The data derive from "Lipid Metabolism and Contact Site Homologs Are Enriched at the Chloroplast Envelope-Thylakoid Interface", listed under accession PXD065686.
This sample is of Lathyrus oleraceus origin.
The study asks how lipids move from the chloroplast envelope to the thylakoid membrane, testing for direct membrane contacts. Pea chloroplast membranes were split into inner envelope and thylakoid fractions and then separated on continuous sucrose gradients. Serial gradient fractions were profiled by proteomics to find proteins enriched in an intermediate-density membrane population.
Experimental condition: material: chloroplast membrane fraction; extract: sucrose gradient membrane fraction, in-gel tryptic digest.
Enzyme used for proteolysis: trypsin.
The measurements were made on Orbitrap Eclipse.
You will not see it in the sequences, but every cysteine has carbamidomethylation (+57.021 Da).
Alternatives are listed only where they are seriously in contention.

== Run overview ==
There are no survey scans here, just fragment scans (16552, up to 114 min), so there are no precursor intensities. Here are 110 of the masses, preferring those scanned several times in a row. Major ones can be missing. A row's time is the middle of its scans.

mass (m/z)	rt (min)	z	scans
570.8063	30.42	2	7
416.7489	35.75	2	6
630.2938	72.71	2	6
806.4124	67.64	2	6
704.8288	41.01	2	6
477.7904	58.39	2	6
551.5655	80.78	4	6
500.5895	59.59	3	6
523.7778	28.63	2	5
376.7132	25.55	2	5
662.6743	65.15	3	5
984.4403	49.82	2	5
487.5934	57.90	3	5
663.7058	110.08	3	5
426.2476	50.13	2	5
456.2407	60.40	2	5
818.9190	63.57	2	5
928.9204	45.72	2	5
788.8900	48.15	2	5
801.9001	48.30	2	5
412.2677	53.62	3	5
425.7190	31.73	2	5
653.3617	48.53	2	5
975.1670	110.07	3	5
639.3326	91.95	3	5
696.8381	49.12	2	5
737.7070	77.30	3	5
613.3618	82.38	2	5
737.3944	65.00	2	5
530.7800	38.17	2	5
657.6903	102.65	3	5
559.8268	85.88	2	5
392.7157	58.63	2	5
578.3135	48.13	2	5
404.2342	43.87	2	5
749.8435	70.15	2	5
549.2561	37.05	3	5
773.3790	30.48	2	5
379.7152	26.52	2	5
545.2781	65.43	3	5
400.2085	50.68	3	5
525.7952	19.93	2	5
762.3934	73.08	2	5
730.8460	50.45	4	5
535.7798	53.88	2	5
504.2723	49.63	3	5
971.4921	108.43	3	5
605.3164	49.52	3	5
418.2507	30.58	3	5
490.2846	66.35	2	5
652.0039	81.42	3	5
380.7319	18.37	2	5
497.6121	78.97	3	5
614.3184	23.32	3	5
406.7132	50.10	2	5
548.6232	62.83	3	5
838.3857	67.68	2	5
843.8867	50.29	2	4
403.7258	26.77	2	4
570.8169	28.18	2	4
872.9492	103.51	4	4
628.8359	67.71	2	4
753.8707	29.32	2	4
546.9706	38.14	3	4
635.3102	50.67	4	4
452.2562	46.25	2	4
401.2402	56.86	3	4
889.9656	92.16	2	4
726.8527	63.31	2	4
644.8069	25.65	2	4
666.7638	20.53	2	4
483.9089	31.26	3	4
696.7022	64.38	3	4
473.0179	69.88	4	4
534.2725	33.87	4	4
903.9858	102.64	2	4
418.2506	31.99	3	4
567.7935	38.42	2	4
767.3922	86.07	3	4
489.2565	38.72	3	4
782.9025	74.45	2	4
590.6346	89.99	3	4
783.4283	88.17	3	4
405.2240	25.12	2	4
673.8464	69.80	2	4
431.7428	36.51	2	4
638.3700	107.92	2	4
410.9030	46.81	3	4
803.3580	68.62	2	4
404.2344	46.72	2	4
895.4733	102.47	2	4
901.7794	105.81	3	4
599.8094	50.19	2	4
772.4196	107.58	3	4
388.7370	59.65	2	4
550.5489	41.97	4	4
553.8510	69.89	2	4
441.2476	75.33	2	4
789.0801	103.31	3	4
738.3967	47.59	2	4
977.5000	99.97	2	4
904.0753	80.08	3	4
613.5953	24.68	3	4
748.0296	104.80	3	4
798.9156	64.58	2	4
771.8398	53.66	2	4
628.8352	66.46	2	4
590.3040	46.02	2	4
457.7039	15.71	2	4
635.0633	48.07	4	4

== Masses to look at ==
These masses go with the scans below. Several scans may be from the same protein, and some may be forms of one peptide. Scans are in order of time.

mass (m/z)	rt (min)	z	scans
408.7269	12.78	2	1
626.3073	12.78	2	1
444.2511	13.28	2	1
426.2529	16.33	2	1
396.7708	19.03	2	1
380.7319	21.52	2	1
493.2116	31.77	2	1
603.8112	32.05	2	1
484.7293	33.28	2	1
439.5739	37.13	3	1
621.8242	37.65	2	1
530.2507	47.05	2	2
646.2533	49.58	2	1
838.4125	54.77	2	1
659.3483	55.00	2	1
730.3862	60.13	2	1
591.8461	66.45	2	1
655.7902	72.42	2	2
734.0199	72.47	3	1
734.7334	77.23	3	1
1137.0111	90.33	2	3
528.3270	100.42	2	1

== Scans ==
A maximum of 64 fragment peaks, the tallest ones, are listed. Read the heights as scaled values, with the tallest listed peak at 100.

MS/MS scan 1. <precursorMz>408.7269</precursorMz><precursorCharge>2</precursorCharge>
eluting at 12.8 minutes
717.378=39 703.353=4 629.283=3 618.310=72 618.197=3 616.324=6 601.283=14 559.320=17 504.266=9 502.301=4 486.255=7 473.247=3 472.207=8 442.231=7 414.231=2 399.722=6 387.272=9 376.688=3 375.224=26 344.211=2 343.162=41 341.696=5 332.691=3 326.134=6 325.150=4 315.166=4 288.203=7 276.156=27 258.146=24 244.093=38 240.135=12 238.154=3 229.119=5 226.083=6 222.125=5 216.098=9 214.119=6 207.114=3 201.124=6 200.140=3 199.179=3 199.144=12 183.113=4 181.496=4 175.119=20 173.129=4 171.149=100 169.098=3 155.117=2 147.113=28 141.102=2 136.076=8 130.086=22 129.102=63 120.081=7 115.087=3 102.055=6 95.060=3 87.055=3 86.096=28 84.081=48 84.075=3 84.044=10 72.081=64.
Peak assignments:
y1 147.113
y2 276.156
y3 375.224
y4 504.266
y5 618.310
y6 717.378
b2 199.144
b4 442.231
y1-H2O 129.102
y1-NH3 130.086
y2-H2O 258.146
y4-H2O 486.255
y5-NH3 601.283
a2 171.149
prec-H2O 2+ 399.722
EV-CO internal 201.124
VN internal 214.119
NE-CO internal 216.098
NE-H2O internal 226.083
EV internal 229.119
NE internal 244.093
VNE-H2O internal 325.150
VNE internal 343.162
NEVE internal 472.207
imm(V) 72.081
imm(E-H2O) 84.044
imm(K-NH3) 84.081
imm(N) 87.055
imm(E) 102.055
Peptide matches: {"VVNEVEK": 0.99}
Source protein: Inactive ATP-dependent zinc metalloprotease FTSHI 5 (KIW84_063900, A0A9D4WB26)

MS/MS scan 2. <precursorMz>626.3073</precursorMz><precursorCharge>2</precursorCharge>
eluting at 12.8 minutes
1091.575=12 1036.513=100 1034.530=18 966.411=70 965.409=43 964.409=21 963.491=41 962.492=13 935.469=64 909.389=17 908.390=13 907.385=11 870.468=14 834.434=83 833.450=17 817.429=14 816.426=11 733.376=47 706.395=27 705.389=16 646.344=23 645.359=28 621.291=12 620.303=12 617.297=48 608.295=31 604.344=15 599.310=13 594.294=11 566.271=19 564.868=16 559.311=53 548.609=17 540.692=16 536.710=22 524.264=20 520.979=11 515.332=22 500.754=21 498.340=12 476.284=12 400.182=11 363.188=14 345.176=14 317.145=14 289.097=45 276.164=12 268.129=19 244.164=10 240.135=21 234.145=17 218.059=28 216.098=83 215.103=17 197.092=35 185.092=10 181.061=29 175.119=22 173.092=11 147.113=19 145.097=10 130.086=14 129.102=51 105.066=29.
Peak assignments:
y1 147.113
y2 234.145
y3 363.188
y5 559.311
y6 646.344
y7 733.376
y8 834.434
y9 935.469
y10 1036.513
b2 216.098
b3 317.145
y1-H2O 129.102
y1-NH3 130.086
y3-H2O 345.176
b4-H2O 400.182
prec-H2O 2+ 617.297
Peptide matches: {"SQTTTSSPVESK": 0.99}
Source protein: Lipoxygenase (KIW84_071989, A0A9D4VJQ2)

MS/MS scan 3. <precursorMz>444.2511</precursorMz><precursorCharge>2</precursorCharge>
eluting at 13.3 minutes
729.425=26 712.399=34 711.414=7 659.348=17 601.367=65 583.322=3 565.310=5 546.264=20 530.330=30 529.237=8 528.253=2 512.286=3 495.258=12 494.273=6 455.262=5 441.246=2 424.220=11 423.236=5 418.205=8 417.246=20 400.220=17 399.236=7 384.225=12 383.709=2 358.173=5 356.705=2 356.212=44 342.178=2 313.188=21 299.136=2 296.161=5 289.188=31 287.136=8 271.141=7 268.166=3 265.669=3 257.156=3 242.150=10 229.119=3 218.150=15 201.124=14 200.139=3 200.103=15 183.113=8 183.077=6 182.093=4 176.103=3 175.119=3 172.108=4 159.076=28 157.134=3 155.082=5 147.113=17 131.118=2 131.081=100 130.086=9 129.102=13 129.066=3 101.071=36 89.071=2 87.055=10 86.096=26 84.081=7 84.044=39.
Peak assignments:
y1 147.113
y2 218.150
y3 289.188
y4 417.246
y5 530.330
y5 2+ 265.669
y6 601.367
y7 729.425
b2 159.076
b3 287.136
b4 358.173
y1-H2O 129.102
y1-NH3 130.086
y2-H2O 200.139
y2-NH3 201.124
y4-H2O 399.236
y4-NH3 400.220
y5-NH3 2+ 257.156
y7-NH3 712.399
y7-NH3 2+ 356.705
a2 131.081
AQ-CO internal 172.108
AQ internal 200.103
LQ internal 242.150
AQA internal 271.141
QAL internal 313.188
AQAL internal 384.225
QALQ internal 441.246
imm(Q-NH3) 84.044
imm(K-NH3) 84.081
imm(L/I) 86.096
imm(Q) 101.071
Peptide matches: {"SAQALQAAK": 0.99}
Source protein: Uncharacterized protein (KIW84_073813, A0A9D4ZW25)

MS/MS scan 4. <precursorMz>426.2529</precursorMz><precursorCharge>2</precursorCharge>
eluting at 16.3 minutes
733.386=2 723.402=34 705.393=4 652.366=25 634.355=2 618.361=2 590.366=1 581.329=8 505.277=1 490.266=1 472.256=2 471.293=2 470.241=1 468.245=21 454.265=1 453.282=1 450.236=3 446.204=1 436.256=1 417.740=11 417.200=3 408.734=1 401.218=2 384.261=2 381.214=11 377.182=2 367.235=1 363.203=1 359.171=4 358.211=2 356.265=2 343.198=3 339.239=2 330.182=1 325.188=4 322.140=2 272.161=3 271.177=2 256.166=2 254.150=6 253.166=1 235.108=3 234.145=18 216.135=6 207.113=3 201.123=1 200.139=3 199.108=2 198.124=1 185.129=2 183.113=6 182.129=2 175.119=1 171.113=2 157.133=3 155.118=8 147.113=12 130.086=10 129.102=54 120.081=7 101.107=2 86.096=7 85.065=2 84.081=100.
Peak assignments:
y1 147.113
y2 234.145
y3 381.214
y4 468.245
y5 581.329
y6 652.366
y7 723.402
b2 200.139
b3 271.177
b4 384.261
b5 471.293
b6 618.361
b7 705.393
y1-H2O 129.102
y1-NH3 130.086
y2-H2O 216.135
y3-H2O 363.203
y4-H2O 450.236
y6-H2O 634.355
b2-H2O 182.129
b2-NH3 183.113
b3-H2O 253.166
b3-NH3 254.150
b4-NH3 367.235
b5-H2O 453.282
b5-NH3 454.265
a1 101.107
a4 356.265
a6 590.366
prec-NH3 2+ 417.740
AI-CO internal 157.133
AI internal 185.129
IS internal 201.123
SF-CO internal 207.113
SF internal 235.108
AAI internal 256.166
AIS internal 272.161
SFS internal 322.140
AAIS internal 343.198
imm(K-NH3) 84.081
imm(L/I) 86.096
imm(F) 120.081
Peptide matches: {"KAAISFSK": 0.99}
Source protein: Uncharacterized protein (KIW84_073813, A0A9D4ZW25)

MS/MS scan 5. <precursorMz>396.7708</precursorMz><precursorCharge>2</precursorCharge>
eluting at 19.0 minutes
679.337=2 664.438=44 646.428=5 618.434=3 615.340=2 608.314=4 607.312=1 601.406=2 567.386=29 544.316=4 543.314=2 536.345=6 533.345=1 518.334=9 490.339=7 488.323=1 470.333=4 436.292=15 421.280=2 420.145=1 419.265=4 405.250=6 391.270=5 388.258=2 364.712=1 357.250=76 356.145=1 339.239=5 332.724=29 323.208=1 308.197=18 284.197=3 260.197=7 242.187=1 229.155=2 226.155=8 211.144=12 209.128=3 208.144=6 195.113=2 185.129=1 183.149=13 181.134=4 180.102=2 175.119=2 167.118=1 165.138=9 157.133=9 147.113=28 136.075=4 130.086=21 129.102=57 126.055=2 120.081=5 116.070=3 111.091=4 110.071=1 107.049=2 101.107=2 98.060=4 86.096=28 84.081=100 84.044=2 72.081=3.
Peak assignments:
y1 147.113
y2 260.197
y3 357.250
y4 470.333
y5 567.386
y5 2+ 284.197
y6 664.438
y6 2+ 332.724
b2 226.155
b3 323.208
b4 436.292
b5 533.345
b6 646.428
y1-H2O 129.102
y1-NH3 130.086
y2-H2O 242.187
y3-H2O 339.239
b2-H2O 208.144
b2-NH3 209.128
b4-NH3 419.265
a1 101.107
a6 618.434
prec-NH3 2+ 388.258
PP-CO internal 167.118
PI-CO internal 183.149
PP internal 195.113
PI internal 211.144
PPI internal 308.197
PPIP internal 405.250
PIPL internal 421.280
PPIPL internal 518.334
imm(K-NH3) 84.081
imm(L/I) 86.096
Peptide matches: {"KPPIPLK": 0.99}
Source protein: Inactive ATP-dependent zinc metalloprotease FTSHI 5 (KIW84_063900, A0A9D4WB26)

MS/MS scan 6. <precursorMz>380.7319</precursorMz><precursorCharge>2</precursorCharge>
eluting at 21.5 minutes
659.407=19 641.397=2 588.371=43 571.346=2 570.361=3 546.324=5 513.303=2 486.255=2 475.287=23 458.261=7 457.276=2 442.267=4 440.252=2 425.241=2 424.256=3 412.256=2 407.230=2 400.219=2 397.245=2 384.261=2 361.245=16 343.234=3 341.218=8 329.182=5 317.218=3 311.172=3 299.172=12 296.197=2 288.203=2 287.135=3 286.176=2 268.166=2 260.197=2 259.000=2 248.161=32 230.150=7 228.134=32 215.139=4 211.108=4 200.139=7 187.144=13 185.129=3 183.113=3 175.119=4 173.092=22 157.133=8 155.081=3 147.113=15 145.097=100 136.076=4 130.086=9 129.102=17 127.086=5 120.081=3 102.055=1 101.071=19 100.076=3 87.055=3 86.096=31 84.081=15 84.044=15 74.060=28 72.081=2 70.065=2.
Peak assignments:
y1 147.113
y2 248.161
y3 361.245
y4 475.287
y5 588.371
y6 659.407
b2 173.092
b3 286.176
b4 400.219
b5 513.303
y1-H2O 129.102
y1-NH3 130.086
y2-H2O 230.150
y3-H2O 343.234
y4-H2O 457.276
y4-NH3 458.261
y5-H2O 570.361
y5-NH3 571.346
y6-H2O 641.397
b2-H2O 155.081
b3-H2O 268.166
a1 74.060
a2 145.097
AL-CO internal 157.133
AL internal 185.129
LT-CO internal 187.144
LN-CO internal 200.139
LT internal 215.139
LN internal 228.134
ALN internal 299.172
NLT-H2O internal 311.172
NLT internal 329.182
LNL internal 341.218
ALNL internal 412.256
LNLT internal 442.267
imm(K-NH3) 84.081
imm(L/I) 86.096
imm(N) 87.055
Peptide matches: {"TALNLTK": 0.99}
Source protein: 60S ribosomal protein L34 (KIW84_015316, A0A9D5BQE8)

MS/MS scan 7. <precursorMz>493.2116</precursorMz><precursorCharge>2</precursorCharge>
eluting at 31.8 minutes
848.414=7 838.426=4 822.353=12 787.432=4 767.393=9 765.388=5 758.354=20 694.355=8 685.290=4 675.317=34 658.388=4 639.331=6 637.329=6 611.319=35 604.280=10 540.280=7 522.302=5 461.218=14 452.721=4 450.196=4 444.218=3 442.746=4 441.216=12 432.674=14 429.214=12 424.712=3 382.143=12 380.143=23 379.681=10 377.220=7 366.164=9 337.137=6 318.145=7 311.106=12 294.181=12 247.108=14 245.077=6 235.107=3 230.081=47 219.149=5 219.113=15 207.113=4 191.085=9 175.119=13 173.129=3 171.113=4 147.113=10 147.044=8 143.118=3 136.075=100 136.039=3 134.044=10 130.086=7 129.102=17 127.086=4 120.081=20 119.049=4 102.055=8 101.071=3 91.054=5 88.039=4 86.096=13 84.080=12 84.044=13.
Peak assignments:
y1 147.113
y2 294.181
y3 441.216
y4 604.280
y5 675.317
y6 822.353
b2 311.106
b3 382.143
y1-H2O 129.102
y1-NH3 130.086
y3-CH4SO 377.220
y4-CH4SO 540.280
y5-CH4SO 611.319
y6-CH4SO 758.354
b2-CH4SO 247.108
b3-CH4SO 318.145
imm(K-NH3) 84.080
imm(F) 120.081
imm(Y) 136.075
Peptide matches: {"YM(ox)AYM(ox)FK": 0.99}
Source protein: Glyceraldehyde-3-phosphate dehydrogenase (KIW84_010293, A0A9D5BDK3)

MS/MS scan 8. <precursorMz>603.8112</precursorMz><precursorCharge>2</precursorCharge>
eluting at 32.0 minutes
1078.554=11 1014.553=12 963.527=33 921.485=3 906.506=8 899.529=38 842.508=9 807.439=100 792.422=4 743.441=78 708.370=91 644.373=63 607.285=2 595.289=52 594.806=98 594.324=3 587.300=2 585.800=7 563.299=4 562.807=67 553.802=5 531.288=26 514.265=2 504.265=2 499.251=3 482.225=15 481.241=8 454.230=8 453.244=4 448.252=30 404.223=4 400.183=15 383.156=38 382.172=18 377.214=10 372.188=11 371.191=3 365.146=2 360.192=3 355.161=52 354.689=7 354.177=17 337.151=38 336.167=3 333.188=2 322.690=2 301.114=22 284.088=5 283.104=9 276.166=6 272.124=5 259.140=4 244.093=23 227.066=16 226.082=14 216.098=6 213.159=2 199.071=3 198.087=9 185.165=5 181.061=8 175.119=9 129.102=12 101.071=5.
Peak assignments:
y1 175.119
y2 276.166
y3 377.214
y4 448.252
y5 595.289
y6 708.370
y6 2+ 354.689
y7 807.439
y7 2+ 404.223
y8 906.506
y9 963.527
y10 1078.554
b2 244.093
b3 301.114
b4 400.183
b5 499.251
y2-NH3 259.140
y3-NH3 360.192
y5-CH4SO 531.288
y6-CH4SO 644.373
y6-CH4SO 2+ 322.690
y7-CH4SO 743.441
y8-CH4SO 842.508
y9-CH4SO 899.529
y10-CH4SO 1014.553
b2-H2O 226.082
b2-NH3 227.066
b3-H2O 283.104
b3-NH3 284.088
b4-H2O 382.172
b4-NH3 383.156
b5-H2O 481.241
b5-NH3 482.225
b6-H2O 594.324
a1 101.071
a2 216.098
a4 372.188
prec-H2O 2+ 594.806
VL-CO internal 185.165
VL internal 213.159
DGV internal 272.124
DGVV internal 371.191
Peptide matches: {"QDGVVLM(ox)ATTR": 0.99}
Source protein: Inactive ATP-dependent zinc metalloprotease FTSHI 5 (KIW84_063900, A0A9D4WB26)

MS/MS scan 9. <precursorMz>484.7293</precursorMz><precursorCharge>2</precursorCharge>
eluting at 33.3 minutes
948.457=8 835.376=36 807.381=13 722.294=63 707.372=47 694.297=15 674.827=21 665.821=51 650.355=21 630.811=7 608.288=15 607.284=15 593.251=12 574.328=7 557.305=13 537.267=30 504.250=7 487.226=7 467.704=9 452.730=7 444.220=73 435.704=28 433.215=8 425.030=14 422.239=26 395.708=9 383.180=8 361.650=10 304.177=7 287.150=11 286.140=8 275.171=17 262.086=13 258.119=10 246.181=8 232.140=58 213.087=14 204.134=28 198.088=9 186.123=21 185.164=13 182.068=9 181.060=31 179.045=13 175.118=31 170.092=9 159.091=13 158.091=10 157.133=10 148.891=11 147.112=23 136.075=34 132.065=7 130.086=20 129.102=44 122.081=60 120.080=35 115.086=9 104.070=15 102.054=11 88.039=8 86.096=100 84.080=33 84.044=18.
Peak assignments:
y1 147.112
y2 204.134
y3 275.171
y4 422.239
y5 537.267
y6 650.355
y7 707.372
b2 262.086
y1-H2O 129.102
y1-NH3 130.086
y2-H2O 186.123
b2-CH4SO 198.088
prec-CH4SO 2+ 452.730
GLD internal 286.140
imm(K-NH3) 84.080
imm(L/I) 86.096
imm(D) 88.039
imm(F) 120.080
Peptide matches: {"NM(ox)GLDFAGK": 0.99}
Source protein: Uncharacterized protein (KIW84_051591, A0A9D4WMH7)

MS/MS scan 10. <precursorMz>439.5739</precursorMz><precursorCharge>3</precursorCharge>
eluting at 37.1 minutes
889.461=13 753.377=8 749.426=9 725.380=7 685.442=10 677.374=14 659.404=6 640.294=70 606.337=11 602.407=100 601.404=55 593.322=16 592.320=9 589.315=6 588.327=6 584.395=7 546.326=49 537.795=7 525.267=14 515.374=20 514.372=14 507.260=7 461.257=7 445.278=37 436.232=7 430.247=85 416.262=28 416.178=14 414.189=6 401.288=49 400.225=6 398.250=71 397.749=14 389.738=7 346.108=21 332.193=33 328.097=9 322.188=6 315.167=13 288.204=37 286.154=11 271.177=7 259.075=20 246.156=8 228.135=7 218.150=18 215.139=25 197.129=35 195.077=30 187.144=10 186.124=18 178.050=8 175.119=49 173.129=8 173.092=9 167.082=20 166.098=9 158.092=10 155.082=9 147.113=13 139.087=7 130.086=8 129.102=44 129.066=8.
Peak assignments:
y1 147.113
y2 218.150
y3 332.193
y4 445.278
y5 546.326
y6 659.404
y8 889.461
y10 2+ 537.795
y1-H2O 129.102
y1-NH3 130.086
y3-NH3 315.167
y8-H2O 2+ 436.232
b5-H2O 525.267
b6-H2O 640.294
b7-H2O 753.377
a2 215.139
GKDD internal 416.178
Peptide matches: {"EIGKDDLTLNAK": 0.99}
Source protein: Protoporphyrinogen oxidase (KIW84_035326, A0A9D4Y5T2)

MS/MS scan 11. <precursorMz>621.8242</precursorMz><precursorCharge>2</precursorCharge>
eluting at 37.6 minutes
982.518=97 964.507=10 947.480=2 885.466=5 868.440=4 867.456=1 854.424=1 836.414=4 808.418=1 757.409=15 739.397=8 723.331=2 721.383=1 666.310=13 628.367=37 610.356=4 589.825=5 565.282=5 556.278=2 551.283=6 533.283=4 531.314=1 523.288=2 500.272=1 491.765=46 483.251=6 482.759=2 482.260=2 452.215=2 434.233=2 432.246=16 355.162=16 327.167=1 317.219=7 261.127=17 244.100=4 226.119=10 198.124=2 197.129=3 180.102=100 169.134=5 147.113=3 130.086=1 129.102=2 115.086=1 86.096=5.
Peak assignments:
y1 147.113
y3 317.219
y4 432.246
y5 531.314
y6 628.367
y7 757.409
y8 885.466
y9 982.518
y9 2+ 491.765
y10 2+ 565.282
b2 261.127
y1-H2O 129.102
y1-NH3 130.086
y7-H2O 739.397
y8-H2O 867.456
y8-NH3 868.440
y8-H2O 2+ 434.233
y9-H2O 964.507
y9-H2O 2+ 482.759
y9-NH3 2+ 483.251
y10-CH4SO 2+ 533.283
y10-H2O 2+ 556.278
b2-CH4SO 197.129
b5-CH4SO 551.283
prec-CH4SO 2+ 589.825
PQ-CO internal 198.124
PQ internal 226.119
PQE internal 355.162
PQEP internal 452.215
PVN(deam)GL internal 482.260
PQEPVN(deam) internal 666.310
imm(L/I) 86.096
Peptide matches: {"IM(ox)PQEPVN(deam)GLK": 0.99}
Source protein: Beta-glucosidase-like sfr2 (KIW84_040807, A0A9D4X830)

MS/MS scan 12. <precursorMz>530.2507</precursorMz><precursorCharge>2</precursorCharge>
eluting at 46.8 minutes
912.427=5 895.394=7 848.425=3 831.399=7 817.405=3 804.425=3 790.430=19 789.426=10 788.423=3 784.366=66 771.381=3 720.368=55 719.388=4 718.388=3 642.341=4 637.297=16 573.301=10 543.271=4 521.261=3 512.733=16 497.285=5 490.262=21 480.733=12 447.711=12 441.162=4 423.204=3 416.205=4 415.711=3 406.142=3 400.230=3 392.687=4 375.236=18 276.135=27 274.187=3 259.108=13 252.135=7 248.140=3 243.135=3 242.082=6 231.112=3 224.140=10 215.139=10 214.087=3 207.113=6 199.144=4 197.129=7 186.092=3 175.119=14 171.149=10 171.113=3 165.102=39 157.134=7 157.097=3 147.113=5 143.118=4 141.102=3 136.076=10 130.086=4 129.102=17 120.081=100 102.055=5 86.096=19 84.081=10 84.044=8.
Peak assignments: no ion series assigned
Peptide matches: no peptide assigned

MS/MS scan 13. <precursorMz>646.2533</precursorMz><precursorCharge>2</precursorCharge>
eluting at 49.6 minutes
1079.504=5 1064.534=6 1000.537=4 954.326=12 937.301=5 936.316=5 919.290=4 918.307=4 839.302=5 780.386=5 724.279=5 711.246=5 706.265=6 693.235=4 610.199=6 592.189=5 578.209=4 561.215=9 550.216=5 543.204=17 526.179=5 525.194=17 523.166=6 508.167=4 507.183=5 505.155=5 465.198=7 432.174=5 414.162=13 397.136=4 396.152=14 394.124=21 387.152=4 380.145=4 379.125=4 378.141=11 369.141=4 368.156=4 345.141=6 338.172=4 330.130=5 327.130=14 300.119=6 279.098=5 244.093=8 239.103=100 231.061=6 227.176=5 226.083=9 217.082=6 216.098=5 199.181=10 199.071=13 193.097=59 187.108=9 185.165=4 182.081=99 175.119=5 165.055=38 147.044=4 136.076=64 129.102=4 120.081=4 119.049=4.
Peak assignments:
y1 182.081
y2 239.103
y3 338.172
b2 244.093
b3 345.141
b4 432.174
b5 561.215
b6 724.279
b7 839.302
b8 954.326
y5-H2O 550.216
b2-H2O 226.083
b3-H2O 327.130
b4-H2O 414.162
b5-H2O 543.204
b6-H2O 706.265
b8-H2O 936.316
b8-NH3 937.301
a2 216.098
SE-H2O internal 199.071
SE internal 217.082
DD internal 231.061
YD internal 279.098
DDV internal 330.130
SEY internal 380.145
DDVG internal 387.152
YDD internal 394.124
EYDD internal 523.166
imm(Y) 136.076
Peptide matches: {"ENTSEYDDVGY": 0.99}
Source protein: Uncharacterized protein (KIW84_073813, A0A9D4ZW25)

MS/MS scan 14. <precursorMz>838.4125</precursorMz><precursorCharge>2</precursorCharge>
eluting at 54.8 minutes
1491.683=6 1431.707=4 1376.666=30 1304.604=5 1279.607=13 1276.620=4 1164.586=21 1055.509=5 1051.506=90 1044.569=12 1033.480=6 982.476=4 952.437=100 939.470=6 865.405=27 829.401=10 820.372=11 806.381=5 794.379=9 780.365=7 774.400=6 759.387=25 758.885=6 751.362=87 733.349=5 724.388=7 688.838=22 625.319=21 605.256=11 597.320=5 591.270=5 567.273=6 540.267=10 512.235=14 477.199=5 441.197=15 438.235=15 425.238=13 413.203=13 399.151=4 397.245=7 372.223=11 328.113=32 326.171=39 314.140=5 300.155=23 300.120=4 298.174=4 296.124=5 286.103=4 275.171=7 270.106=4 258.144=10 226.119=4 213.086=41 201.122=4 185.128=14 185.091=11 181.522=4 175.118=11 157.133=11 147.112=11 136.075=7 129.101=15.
Peak assignments:
y1 147.112
y2 275.171
y3 438.235
y4 567.273
y6 751.362
y7 865.405
y8 952.437
y9 1051.506
y10 1164.586
y11 1279.607
y12 1376.666
y12 2+ 688.838
y13 1491.683
b2 185.128
b3 300.155
b5 512.235
b6 625.319
b7 724.388
y1-H2O 129.101
y2-NH3 258.144
y6-H2O 733.349
a2 157.133
a6 597.320
prec-H2O 2+ 829.401
PS internal 185.091
DP internal 213.086
PDI internal 326.171
DPD internal 328.113
ADPD internal 399.151
PDIV internal 425.238
DPDI internal 441.197
PSEY internal 477.199
PSEYQ internal 605.256
imm(Y) 136.075
Peptide matches: {"LADPDIVSNPSEYQK": 0.99}
Source protein: Peptide chain release factor apg3 (KIW84_031039, A0A9D4XRE0)

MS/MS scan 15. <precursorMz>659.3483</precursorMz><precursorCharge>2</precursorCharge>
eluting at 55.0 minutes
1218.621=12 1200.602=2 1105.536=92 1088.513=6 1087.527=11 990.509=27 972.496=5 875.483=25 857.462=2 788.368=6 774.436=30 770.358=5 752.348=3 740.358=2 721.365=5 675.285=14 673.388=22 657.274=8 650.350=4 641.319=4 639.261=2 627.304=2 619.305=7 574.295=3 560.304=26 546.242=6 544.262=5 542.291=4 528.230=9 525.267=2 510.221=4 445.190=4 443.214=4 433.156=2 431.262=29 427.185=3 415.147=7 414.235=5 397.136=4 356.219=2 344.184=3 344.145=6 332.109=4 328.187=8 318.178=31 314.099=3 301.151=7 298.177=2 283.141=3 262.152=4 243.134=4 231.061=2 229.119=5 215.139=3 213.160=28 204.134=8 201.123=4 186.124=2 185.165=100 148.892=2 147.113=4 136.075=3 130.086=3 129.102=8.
Peak assignments:
y1 147.113
y2 204.134
y3 318.178
y4 431.262
y5 560.304
y6 673.388
y7 774.436
y8 875.483
y9 990.509
y10 1105.536
y11 1218.621
b2 213.160
b3 328.187
b4 443.214
b5 544.262
y1-H2O 129.102
y1-NH3 130.086
y2-H2O 186.124
y3-NH3 301.151
y4-NH3 414.235
y5-H2O 542.291
y9-H2O 972.496
y10-H2O 1087.527
y10-NH3 1088.513
y11-H2O 1200.602
b6-H2O 627.304
a2 185.165
prec-H2O 2+ 650.350
LD-CO internal 201.123
TL internal 215.139
LD internal 229.119
DD internal 231.061
LE internal 243.134
DDT-H2O internal 314.099
DDT internal 332.109
LDD internal 344.145
TLE internal 344.184
LEI internal 356.219
DDTT internal 433.156
LDDT internal 445.190
Peptide matches: {"VLDDTTLEINGK": 0.99}
Source protein: Glyceraldehyde-3-phosphate dehydrogenase (KIW84_010293, A0A9D5BDK3)

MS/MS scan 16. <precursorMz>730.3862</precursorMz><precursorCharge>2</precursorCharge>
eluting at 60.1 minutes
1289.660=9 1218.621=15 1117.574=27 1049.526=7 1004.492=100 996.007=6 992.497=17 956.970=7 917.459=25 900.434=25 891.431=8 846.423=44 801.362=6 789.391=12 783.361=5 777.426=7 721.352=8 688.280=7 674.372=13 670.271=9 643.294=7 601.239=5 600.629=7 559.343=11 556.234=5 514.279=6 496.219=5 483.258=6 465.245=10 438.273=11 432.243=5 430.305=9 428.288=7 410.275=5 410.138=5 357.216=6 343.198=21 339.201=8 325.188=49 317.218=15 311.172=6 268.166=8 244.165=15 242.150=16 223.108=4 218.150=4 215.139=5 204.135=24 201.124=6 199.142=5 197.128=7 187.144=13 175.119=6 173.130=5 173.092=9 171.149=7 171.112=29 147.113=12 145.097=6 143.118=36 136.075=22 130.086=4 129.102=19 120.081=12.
Peak assignments:
y1 147.113
y2 204.135
y3 317.218
y4 430.305
y5 559.343
y6 674.372
y8 846.423
y9 917.459
y10 1004.492
y11 1117.574
y12 1218.621
y13 1289.660
b2 171.112
b3 242.150
b4 343.198
y1-H2O 129.102
y1-NH3 130.086
y9-NH3 900.434
b4-H2O 325.188
b5-H2O 438.273
a2 143.118
AT-CO internal 145.097
AT internal 173.092
IS-CO internal 173.130
TI-CO internal 187.144
TI-H2O internal 197.128
IS internal 201.124
TI internal 215.139
Peptide matches: {"AVATISAGN(deam)DELIGK": 0.98}
Source protein: RuBisCO large subunit-binding protein subunit alpha, chloroplastic (P08926)

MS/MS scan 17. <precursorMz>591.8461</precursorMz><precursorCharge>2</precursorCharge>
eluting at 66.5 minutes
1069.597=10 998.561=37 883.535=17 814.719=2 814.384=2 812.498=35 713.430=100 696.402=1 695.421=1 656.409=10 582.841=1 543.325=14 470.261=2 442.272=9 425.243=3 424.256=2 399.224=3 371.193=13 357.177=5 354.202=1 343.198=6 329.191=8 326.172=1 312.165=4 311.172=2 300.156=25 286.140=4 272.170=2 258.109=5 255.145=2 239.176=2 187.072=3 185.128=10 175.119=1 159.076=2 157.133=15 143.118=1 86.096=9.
Peak assignments:
y1 175.119
y2 272.170
y3 329.191
y5 543.325
y6 656.409
y7 713.430
y8 812.498
y9 883.535
y10 998.561
y11 1069.597
b2 185.128
b3 300.156
b4 371.193
b5 470.261
y2-NH3 255.145
y3-NH3 312.165
y7-H2O 695.421
y7-NH3 696.402
a2 157.133
a4 343.198
prec-H2O 2+ 582.841
AD-CO internal 159.076
AD internal 187.072
ADA internal 258.109
DAV internal 286.140
ADAV internal 357.177
imm(L/I) 86.096
Peptide matches: {"LADAVGLTLGPR": 0.99}
Source protein: RuBisCO large subunit-binding protein subunit alpha, chloroplastic (P08926)

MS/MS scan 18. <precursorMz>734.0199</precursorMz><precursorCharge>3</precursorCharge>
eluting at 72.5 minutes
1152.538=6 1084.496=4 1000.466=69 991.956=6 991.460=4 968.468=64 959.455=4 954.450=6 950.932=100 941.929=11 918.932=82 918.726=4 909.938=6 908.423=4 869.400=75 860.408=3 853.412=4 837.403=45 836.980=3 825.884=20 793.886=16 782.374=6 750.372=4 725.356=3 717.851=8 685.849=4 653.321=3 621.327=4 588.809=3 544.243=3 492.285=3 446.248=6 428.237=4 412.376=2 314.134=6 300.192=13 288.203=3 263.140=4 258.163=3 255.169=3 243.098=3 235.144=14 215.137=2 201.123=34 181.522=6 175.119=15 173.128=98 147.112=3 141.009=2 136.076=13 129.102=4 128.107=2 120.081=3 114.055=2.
Peak assignments:
y1 175.119
y3 446.248
y9 2+ 588.809
y10 2+ 653.321
y11 2+ 717.851
y12 2+ 782.374
y13 2+ 825.884
y14 2+ 869.400
y15 2+ 950.932
y16 2+ 1000.466
b2 201.123
b3 300.192
y3-H2O 428.237
y4-NH3 544.243
y10-CH4SO 2+ 621.327
y11-CH4SO 2+ 685.849
y12-CH4SO 2+ 750.372
y13-CH4SO 2+ 793.886
y14-CH4SO 2+ 837.403
y15-CH4SO 2+ 918.932
y15-H2O 2+ 941.929
y16-CH4SO 2+ 968.468
y16-H2O 2+ 991.460
y16-NH3 2+ 991.956
a2 173.128
VY-CO internal 235.144
VY internal 263.140
imm(Y) 136.076
Peptide matches: {"SIVYSSEEEEM(ox)ILLDRDR": 0.99}
Source protein: Inactive ATP-dependent zinc metalloprotease FTSHI 5 (KIW84_063900, A0A9D4WB26)

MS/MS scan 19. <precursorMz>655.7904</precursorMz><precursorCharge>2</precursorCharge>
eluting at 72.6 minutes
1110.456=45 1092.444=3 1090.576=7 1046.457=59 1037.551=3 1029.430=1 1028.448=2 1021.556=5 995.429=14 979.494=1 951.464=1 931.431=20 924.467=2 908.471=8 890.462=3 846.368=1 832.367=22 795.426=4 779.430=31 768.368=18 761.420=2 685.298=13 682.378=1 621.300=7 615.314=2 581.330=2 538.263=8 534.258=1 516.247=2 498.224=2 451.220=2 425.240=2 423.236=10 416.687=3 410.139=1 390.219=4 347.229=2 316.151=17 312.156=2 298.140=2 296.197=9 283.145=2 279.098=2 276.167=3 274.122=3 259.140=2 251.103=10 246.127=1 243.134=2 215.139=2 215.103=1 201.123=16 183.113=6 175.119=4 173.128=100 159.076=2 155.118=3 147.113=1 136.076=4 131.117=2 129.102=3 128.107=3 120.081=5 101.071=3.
Peak assignments:
y1 175.119
y2 276.167
y3 423.236
y4 538.263
y5 685.298
y6 832.367
y6 2+ 416.687
y7 995.429
y7 2+ 498.224
y8 1110.456
b2 201.123
b3 316.151
y2-NH3 259.140
y5-CH4SO 621.300
y6-CH4SO 768.368
y7-CH4SO 931.431
y8-CH4SO 1046.457
y8-H2O 1092.444
b2-H2O 183.113
b3-H2O 298.140
a2 173.128
VD internal 215.103
DY-CO internal 251.103
DY internal 279.098
FM(ox)D internal 410.139
imm(F) 120.081
imm(Y) 136.076
Peptide matches: {"TVDYFM(ox)DFTR": 0.99}
Source protein: Beta-glucosidase-like sfr2 (KIW84_040807, A0A9D4X830)

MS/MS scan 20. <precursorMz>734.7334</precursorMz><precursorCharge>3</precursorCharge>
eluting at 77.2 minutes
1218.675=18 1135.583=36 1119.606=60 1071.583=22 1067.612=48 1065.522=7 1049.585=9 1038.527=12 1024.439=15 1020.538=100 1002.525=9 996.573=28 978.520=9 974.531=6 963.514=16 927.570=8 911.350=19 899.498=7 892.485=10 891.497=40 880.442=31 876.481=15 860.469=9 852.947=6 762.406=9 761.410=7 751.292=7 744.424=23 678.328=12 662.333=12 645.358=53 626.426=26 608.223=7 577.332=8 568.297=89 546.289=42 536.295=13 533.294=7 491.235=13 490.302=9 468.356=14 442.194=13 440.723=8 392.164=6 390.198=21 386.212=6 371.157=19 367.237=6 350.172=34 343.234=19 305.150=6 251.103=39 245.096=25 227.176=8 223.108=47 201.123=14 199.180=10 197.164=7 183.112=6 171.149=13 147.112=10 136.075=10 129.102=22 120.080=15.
Peak assignments:
y1 147.112
y3 390.198
y5 546.289
y6 645.358
y7 744.424
y8 891.497
y9 1038.527
y10 1135.583
y10 2+ 568.297
b4 468.356
b6 626.426
b10 996.573
b11 1067.612
y1-H2O 129.102
y9-CH4SO 974.531
y10-CH4SO 1071.583
y10-CH4SO 2+ 536.295
IS-H2O internal 183.112
II-CO internal 199.180
IS internal 201.123
II internal 227.176
PM(ox) internal 245.096
PSAD internal 371.157
PM(ox)F internal 392.164
PSADA internal 442.194
PM(ox)FV internal 491.235
imm(F) 120.080
Peptide matches: {"KIIISAPSADAPM(ox)FVVGVNEK": 0.99}
Source protein: Glyceraldehyde-3-phosphate dehydrogenase (KIW84_010293, A0A9D5BDK3)
Probably mixed in: SYVVGSGEISFPVK, charge 2, m/z 734.89; its peaks: b2 251.103, y3 343.234, b3 350.172, y4 490.302, y5 577.332, y8 876.481, y9 963.514, y10 1020.538, y11 1119.606, y12 1218.675

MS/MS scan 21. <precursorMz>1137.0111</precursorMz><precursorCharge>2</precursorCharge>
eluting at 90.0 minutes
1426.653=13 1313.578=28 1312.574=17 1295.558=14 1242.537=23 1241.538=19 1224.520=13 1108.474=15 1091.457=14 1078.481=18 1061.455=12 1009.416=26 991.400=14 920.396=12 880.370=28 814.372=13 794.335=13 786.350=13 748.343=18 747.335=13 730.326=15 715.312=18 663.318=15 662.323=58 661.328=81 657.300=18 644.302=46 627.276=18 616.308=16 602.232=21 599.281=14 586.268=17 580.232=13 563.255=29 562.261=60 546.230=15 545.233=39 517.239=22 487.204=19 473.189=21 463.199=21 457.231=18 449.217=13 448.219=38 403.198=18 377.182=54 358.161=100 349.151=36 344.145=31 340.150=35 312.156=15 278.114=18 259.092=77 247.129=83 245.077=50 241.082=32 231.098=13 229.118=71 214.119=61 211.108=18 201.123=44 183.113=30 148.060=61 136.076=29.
Peak assignments: no ion series assigned
Peptide matches: unassigned

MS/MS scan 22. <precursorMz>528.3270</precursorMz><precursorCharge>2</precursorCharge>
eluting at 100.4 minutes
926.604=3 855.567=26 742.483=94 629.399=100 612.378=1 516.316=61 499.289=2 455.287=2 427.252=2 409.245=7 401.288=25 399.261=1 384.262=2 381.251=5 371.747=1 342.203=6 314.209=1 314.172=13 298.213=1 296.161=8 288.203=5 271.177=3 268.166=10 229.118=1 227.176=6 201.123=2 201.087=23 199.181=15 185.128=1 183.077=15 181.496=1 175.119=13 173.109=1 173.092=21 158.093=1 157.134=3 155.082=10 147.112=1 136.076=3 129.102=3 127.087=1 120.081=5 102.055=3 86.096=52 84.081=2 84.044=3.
Peak assignments:
y1 175.119
y2 288.203
y3 401.288
y4 516.316
y5 629.399
y6 742.483
y6 2+ 371.747
y7 855.567
y8 926.604
b2 201.087
b3 314.172
b4 427.252
y1-NH3 158.093
y2-NH3 271.177
y3-NH3 384.262
y4-NH3 499.289
y5-NH3 612.378
b2-H2O 183.077
b3-H2O 296.161
b4-H2O 409.245
a1 102.055
a2 173.092
a4 399.261
AI-CO internal 157.134
AI internal 185.128
IL-CO internal 199.181
LD-CO internal 201.123
IL internal 227.176
LD internal 229.118
AIL internal 298.213
LLD internal 342.203
ILLD internal 455.287
imm(E-H2O) 84.044
imm(L/I) 86.096
Peptide matches: {"EAILLDLLR": 0.99}
Source protein: Uncharacterized protein (KIW84_051591, A0A9D4WMH7)

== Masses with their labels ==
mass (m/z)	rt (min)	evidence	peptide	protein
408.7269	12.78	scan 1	VVNEVEK	Inactive ATP-dependent zinc metalloprotease FTSHI 5 (A0A9D4WB26)
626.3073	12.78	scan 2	SQTTTSSPVESK	Lipoxygenase (A0A9D4VJQ2)
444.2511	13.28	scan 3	SAQALQAAK	Uncharacterized protein (A0A9D4ZW25)
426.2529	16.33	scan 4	KAAISFSK	Uncharacterized protein (A0A9D4ZW25)
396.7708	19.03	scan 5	KPPIPLK	Inactive ATP-dependent zinc metalloprotease FTSHI 5 (A0A9D4WB26)
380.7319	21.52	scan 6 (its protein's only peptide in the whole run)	TALNLTK	60S ribosomal protein L34 (A0A9D5BQE8) (rests on one peptide)
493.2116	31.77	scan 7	YM(ox)AYM(ox)FK	Glyceraldehyde-3-phosphate dehydrogenase (A0A9D5BDK3)
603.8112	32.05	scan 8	QDGVVLM(ox)ATTR	Inactive ATP-dependent zinc metalloprotease FTSHI 5 (A0A9D4WB26)
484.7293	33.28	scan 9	NM(ox)GLDFAGK	Uncharacterized protein (A0A9D4WMH7)
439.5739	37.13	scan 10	EIGKDDLTLNAK	Protoporphyrinogen oxidase (A0A9D4Y5T2)
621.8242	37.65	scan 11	IM(ox)PQEPVN(deam)GLK	Beta-glucosidase-like sfr2 (A0A9D4X830)
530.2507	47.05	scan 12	unknown	-
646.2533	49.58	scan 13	ENTSEYDDVGY	Uncharacterized protein (A0A9D4ZW25)
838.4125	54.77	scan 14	LADPDIVSNPSEYQK	Peptide chain release factor apg3 (A0A9D4XRE0)
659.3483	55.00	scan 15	VLDDTTLEINGK	Glyceraldehyde-3-phosphate dehydrogenase (A0A9D5BDK3)
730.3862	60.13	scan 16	AVATISAGN(deam)DELIGK	RuBisCO large subunit-binding protein subunit alpha, chloroplastic (P08926)
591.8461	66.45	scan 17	LADAVGLTLGPR	RuBisCO large subunit-binding protein subunit alpha, chloroplastic (P08926)
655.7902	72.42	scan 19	TVDYFM(ox)DFTR	Beta-glucosidase-like sfr2 (A0A9D4X830)
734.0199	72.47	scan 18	SIVYSSEEEEM(ox)ILLDRDR	Inactive ATP-dependent zinc metalloprotease FTSHI 5 (A0A9D4WB26)
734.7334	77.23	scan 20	KIIISAPSADAPM(ox)FVVGVNEK	Glyceraldehyde-3-phosphate dehydrogenase (A0A9D5BDK3)
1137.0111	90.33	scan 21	unknown	-
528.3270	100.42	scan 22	EAILLDLLR	Uncharacterized protein (A0A9D4WMH7)

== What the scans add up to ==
- Scans 1, 5, 8 and 18: 4 peptides of Inactive ATP-dependent zinc metalloprotease FTSHI 5 (KIW84_063900, A0A9D4WB26). These scans cover residues 223-229, 382-399, 682-688 and 825-835 of its 1222 residues.
- Scans 3, 4 and 13: 3 peptides of Uncharacterized protein (KIW84_073813, A0A9D4ZW25). These scans cover residues 129-136, 180-188 and 247-257 of its 257 residues.
- Scans 7, 15 and 20: 3 peptides of Glyceraldehyde-3-phosphate dehydrogenase (KIW84_010293, A0A9D5BDK3). These scans cover residues 122-128, 142-153 and 199-219 of its 419 residues.
- Scans 9 and 22: 2 peptides of Uncharacterized protein (KIW84_051591, A0A9D4WMH7). These scans cover residues 244-252 and 445-453 of its 687 residues.
- Scans 11 and 19: 2 peptides of Beta-glucosidase-like sfr2 (KIW84_040807, A0A9D4X830). These scans cover residues 202-212 and 261-270 of its 630 residues.
- Scans 16 and 17: 2 peptides of RuBisCO large subunit-binding protein subunit alpha, chloroplastic (P08926). These scans cover residues 69-80 and 191-205 of its 587 residues.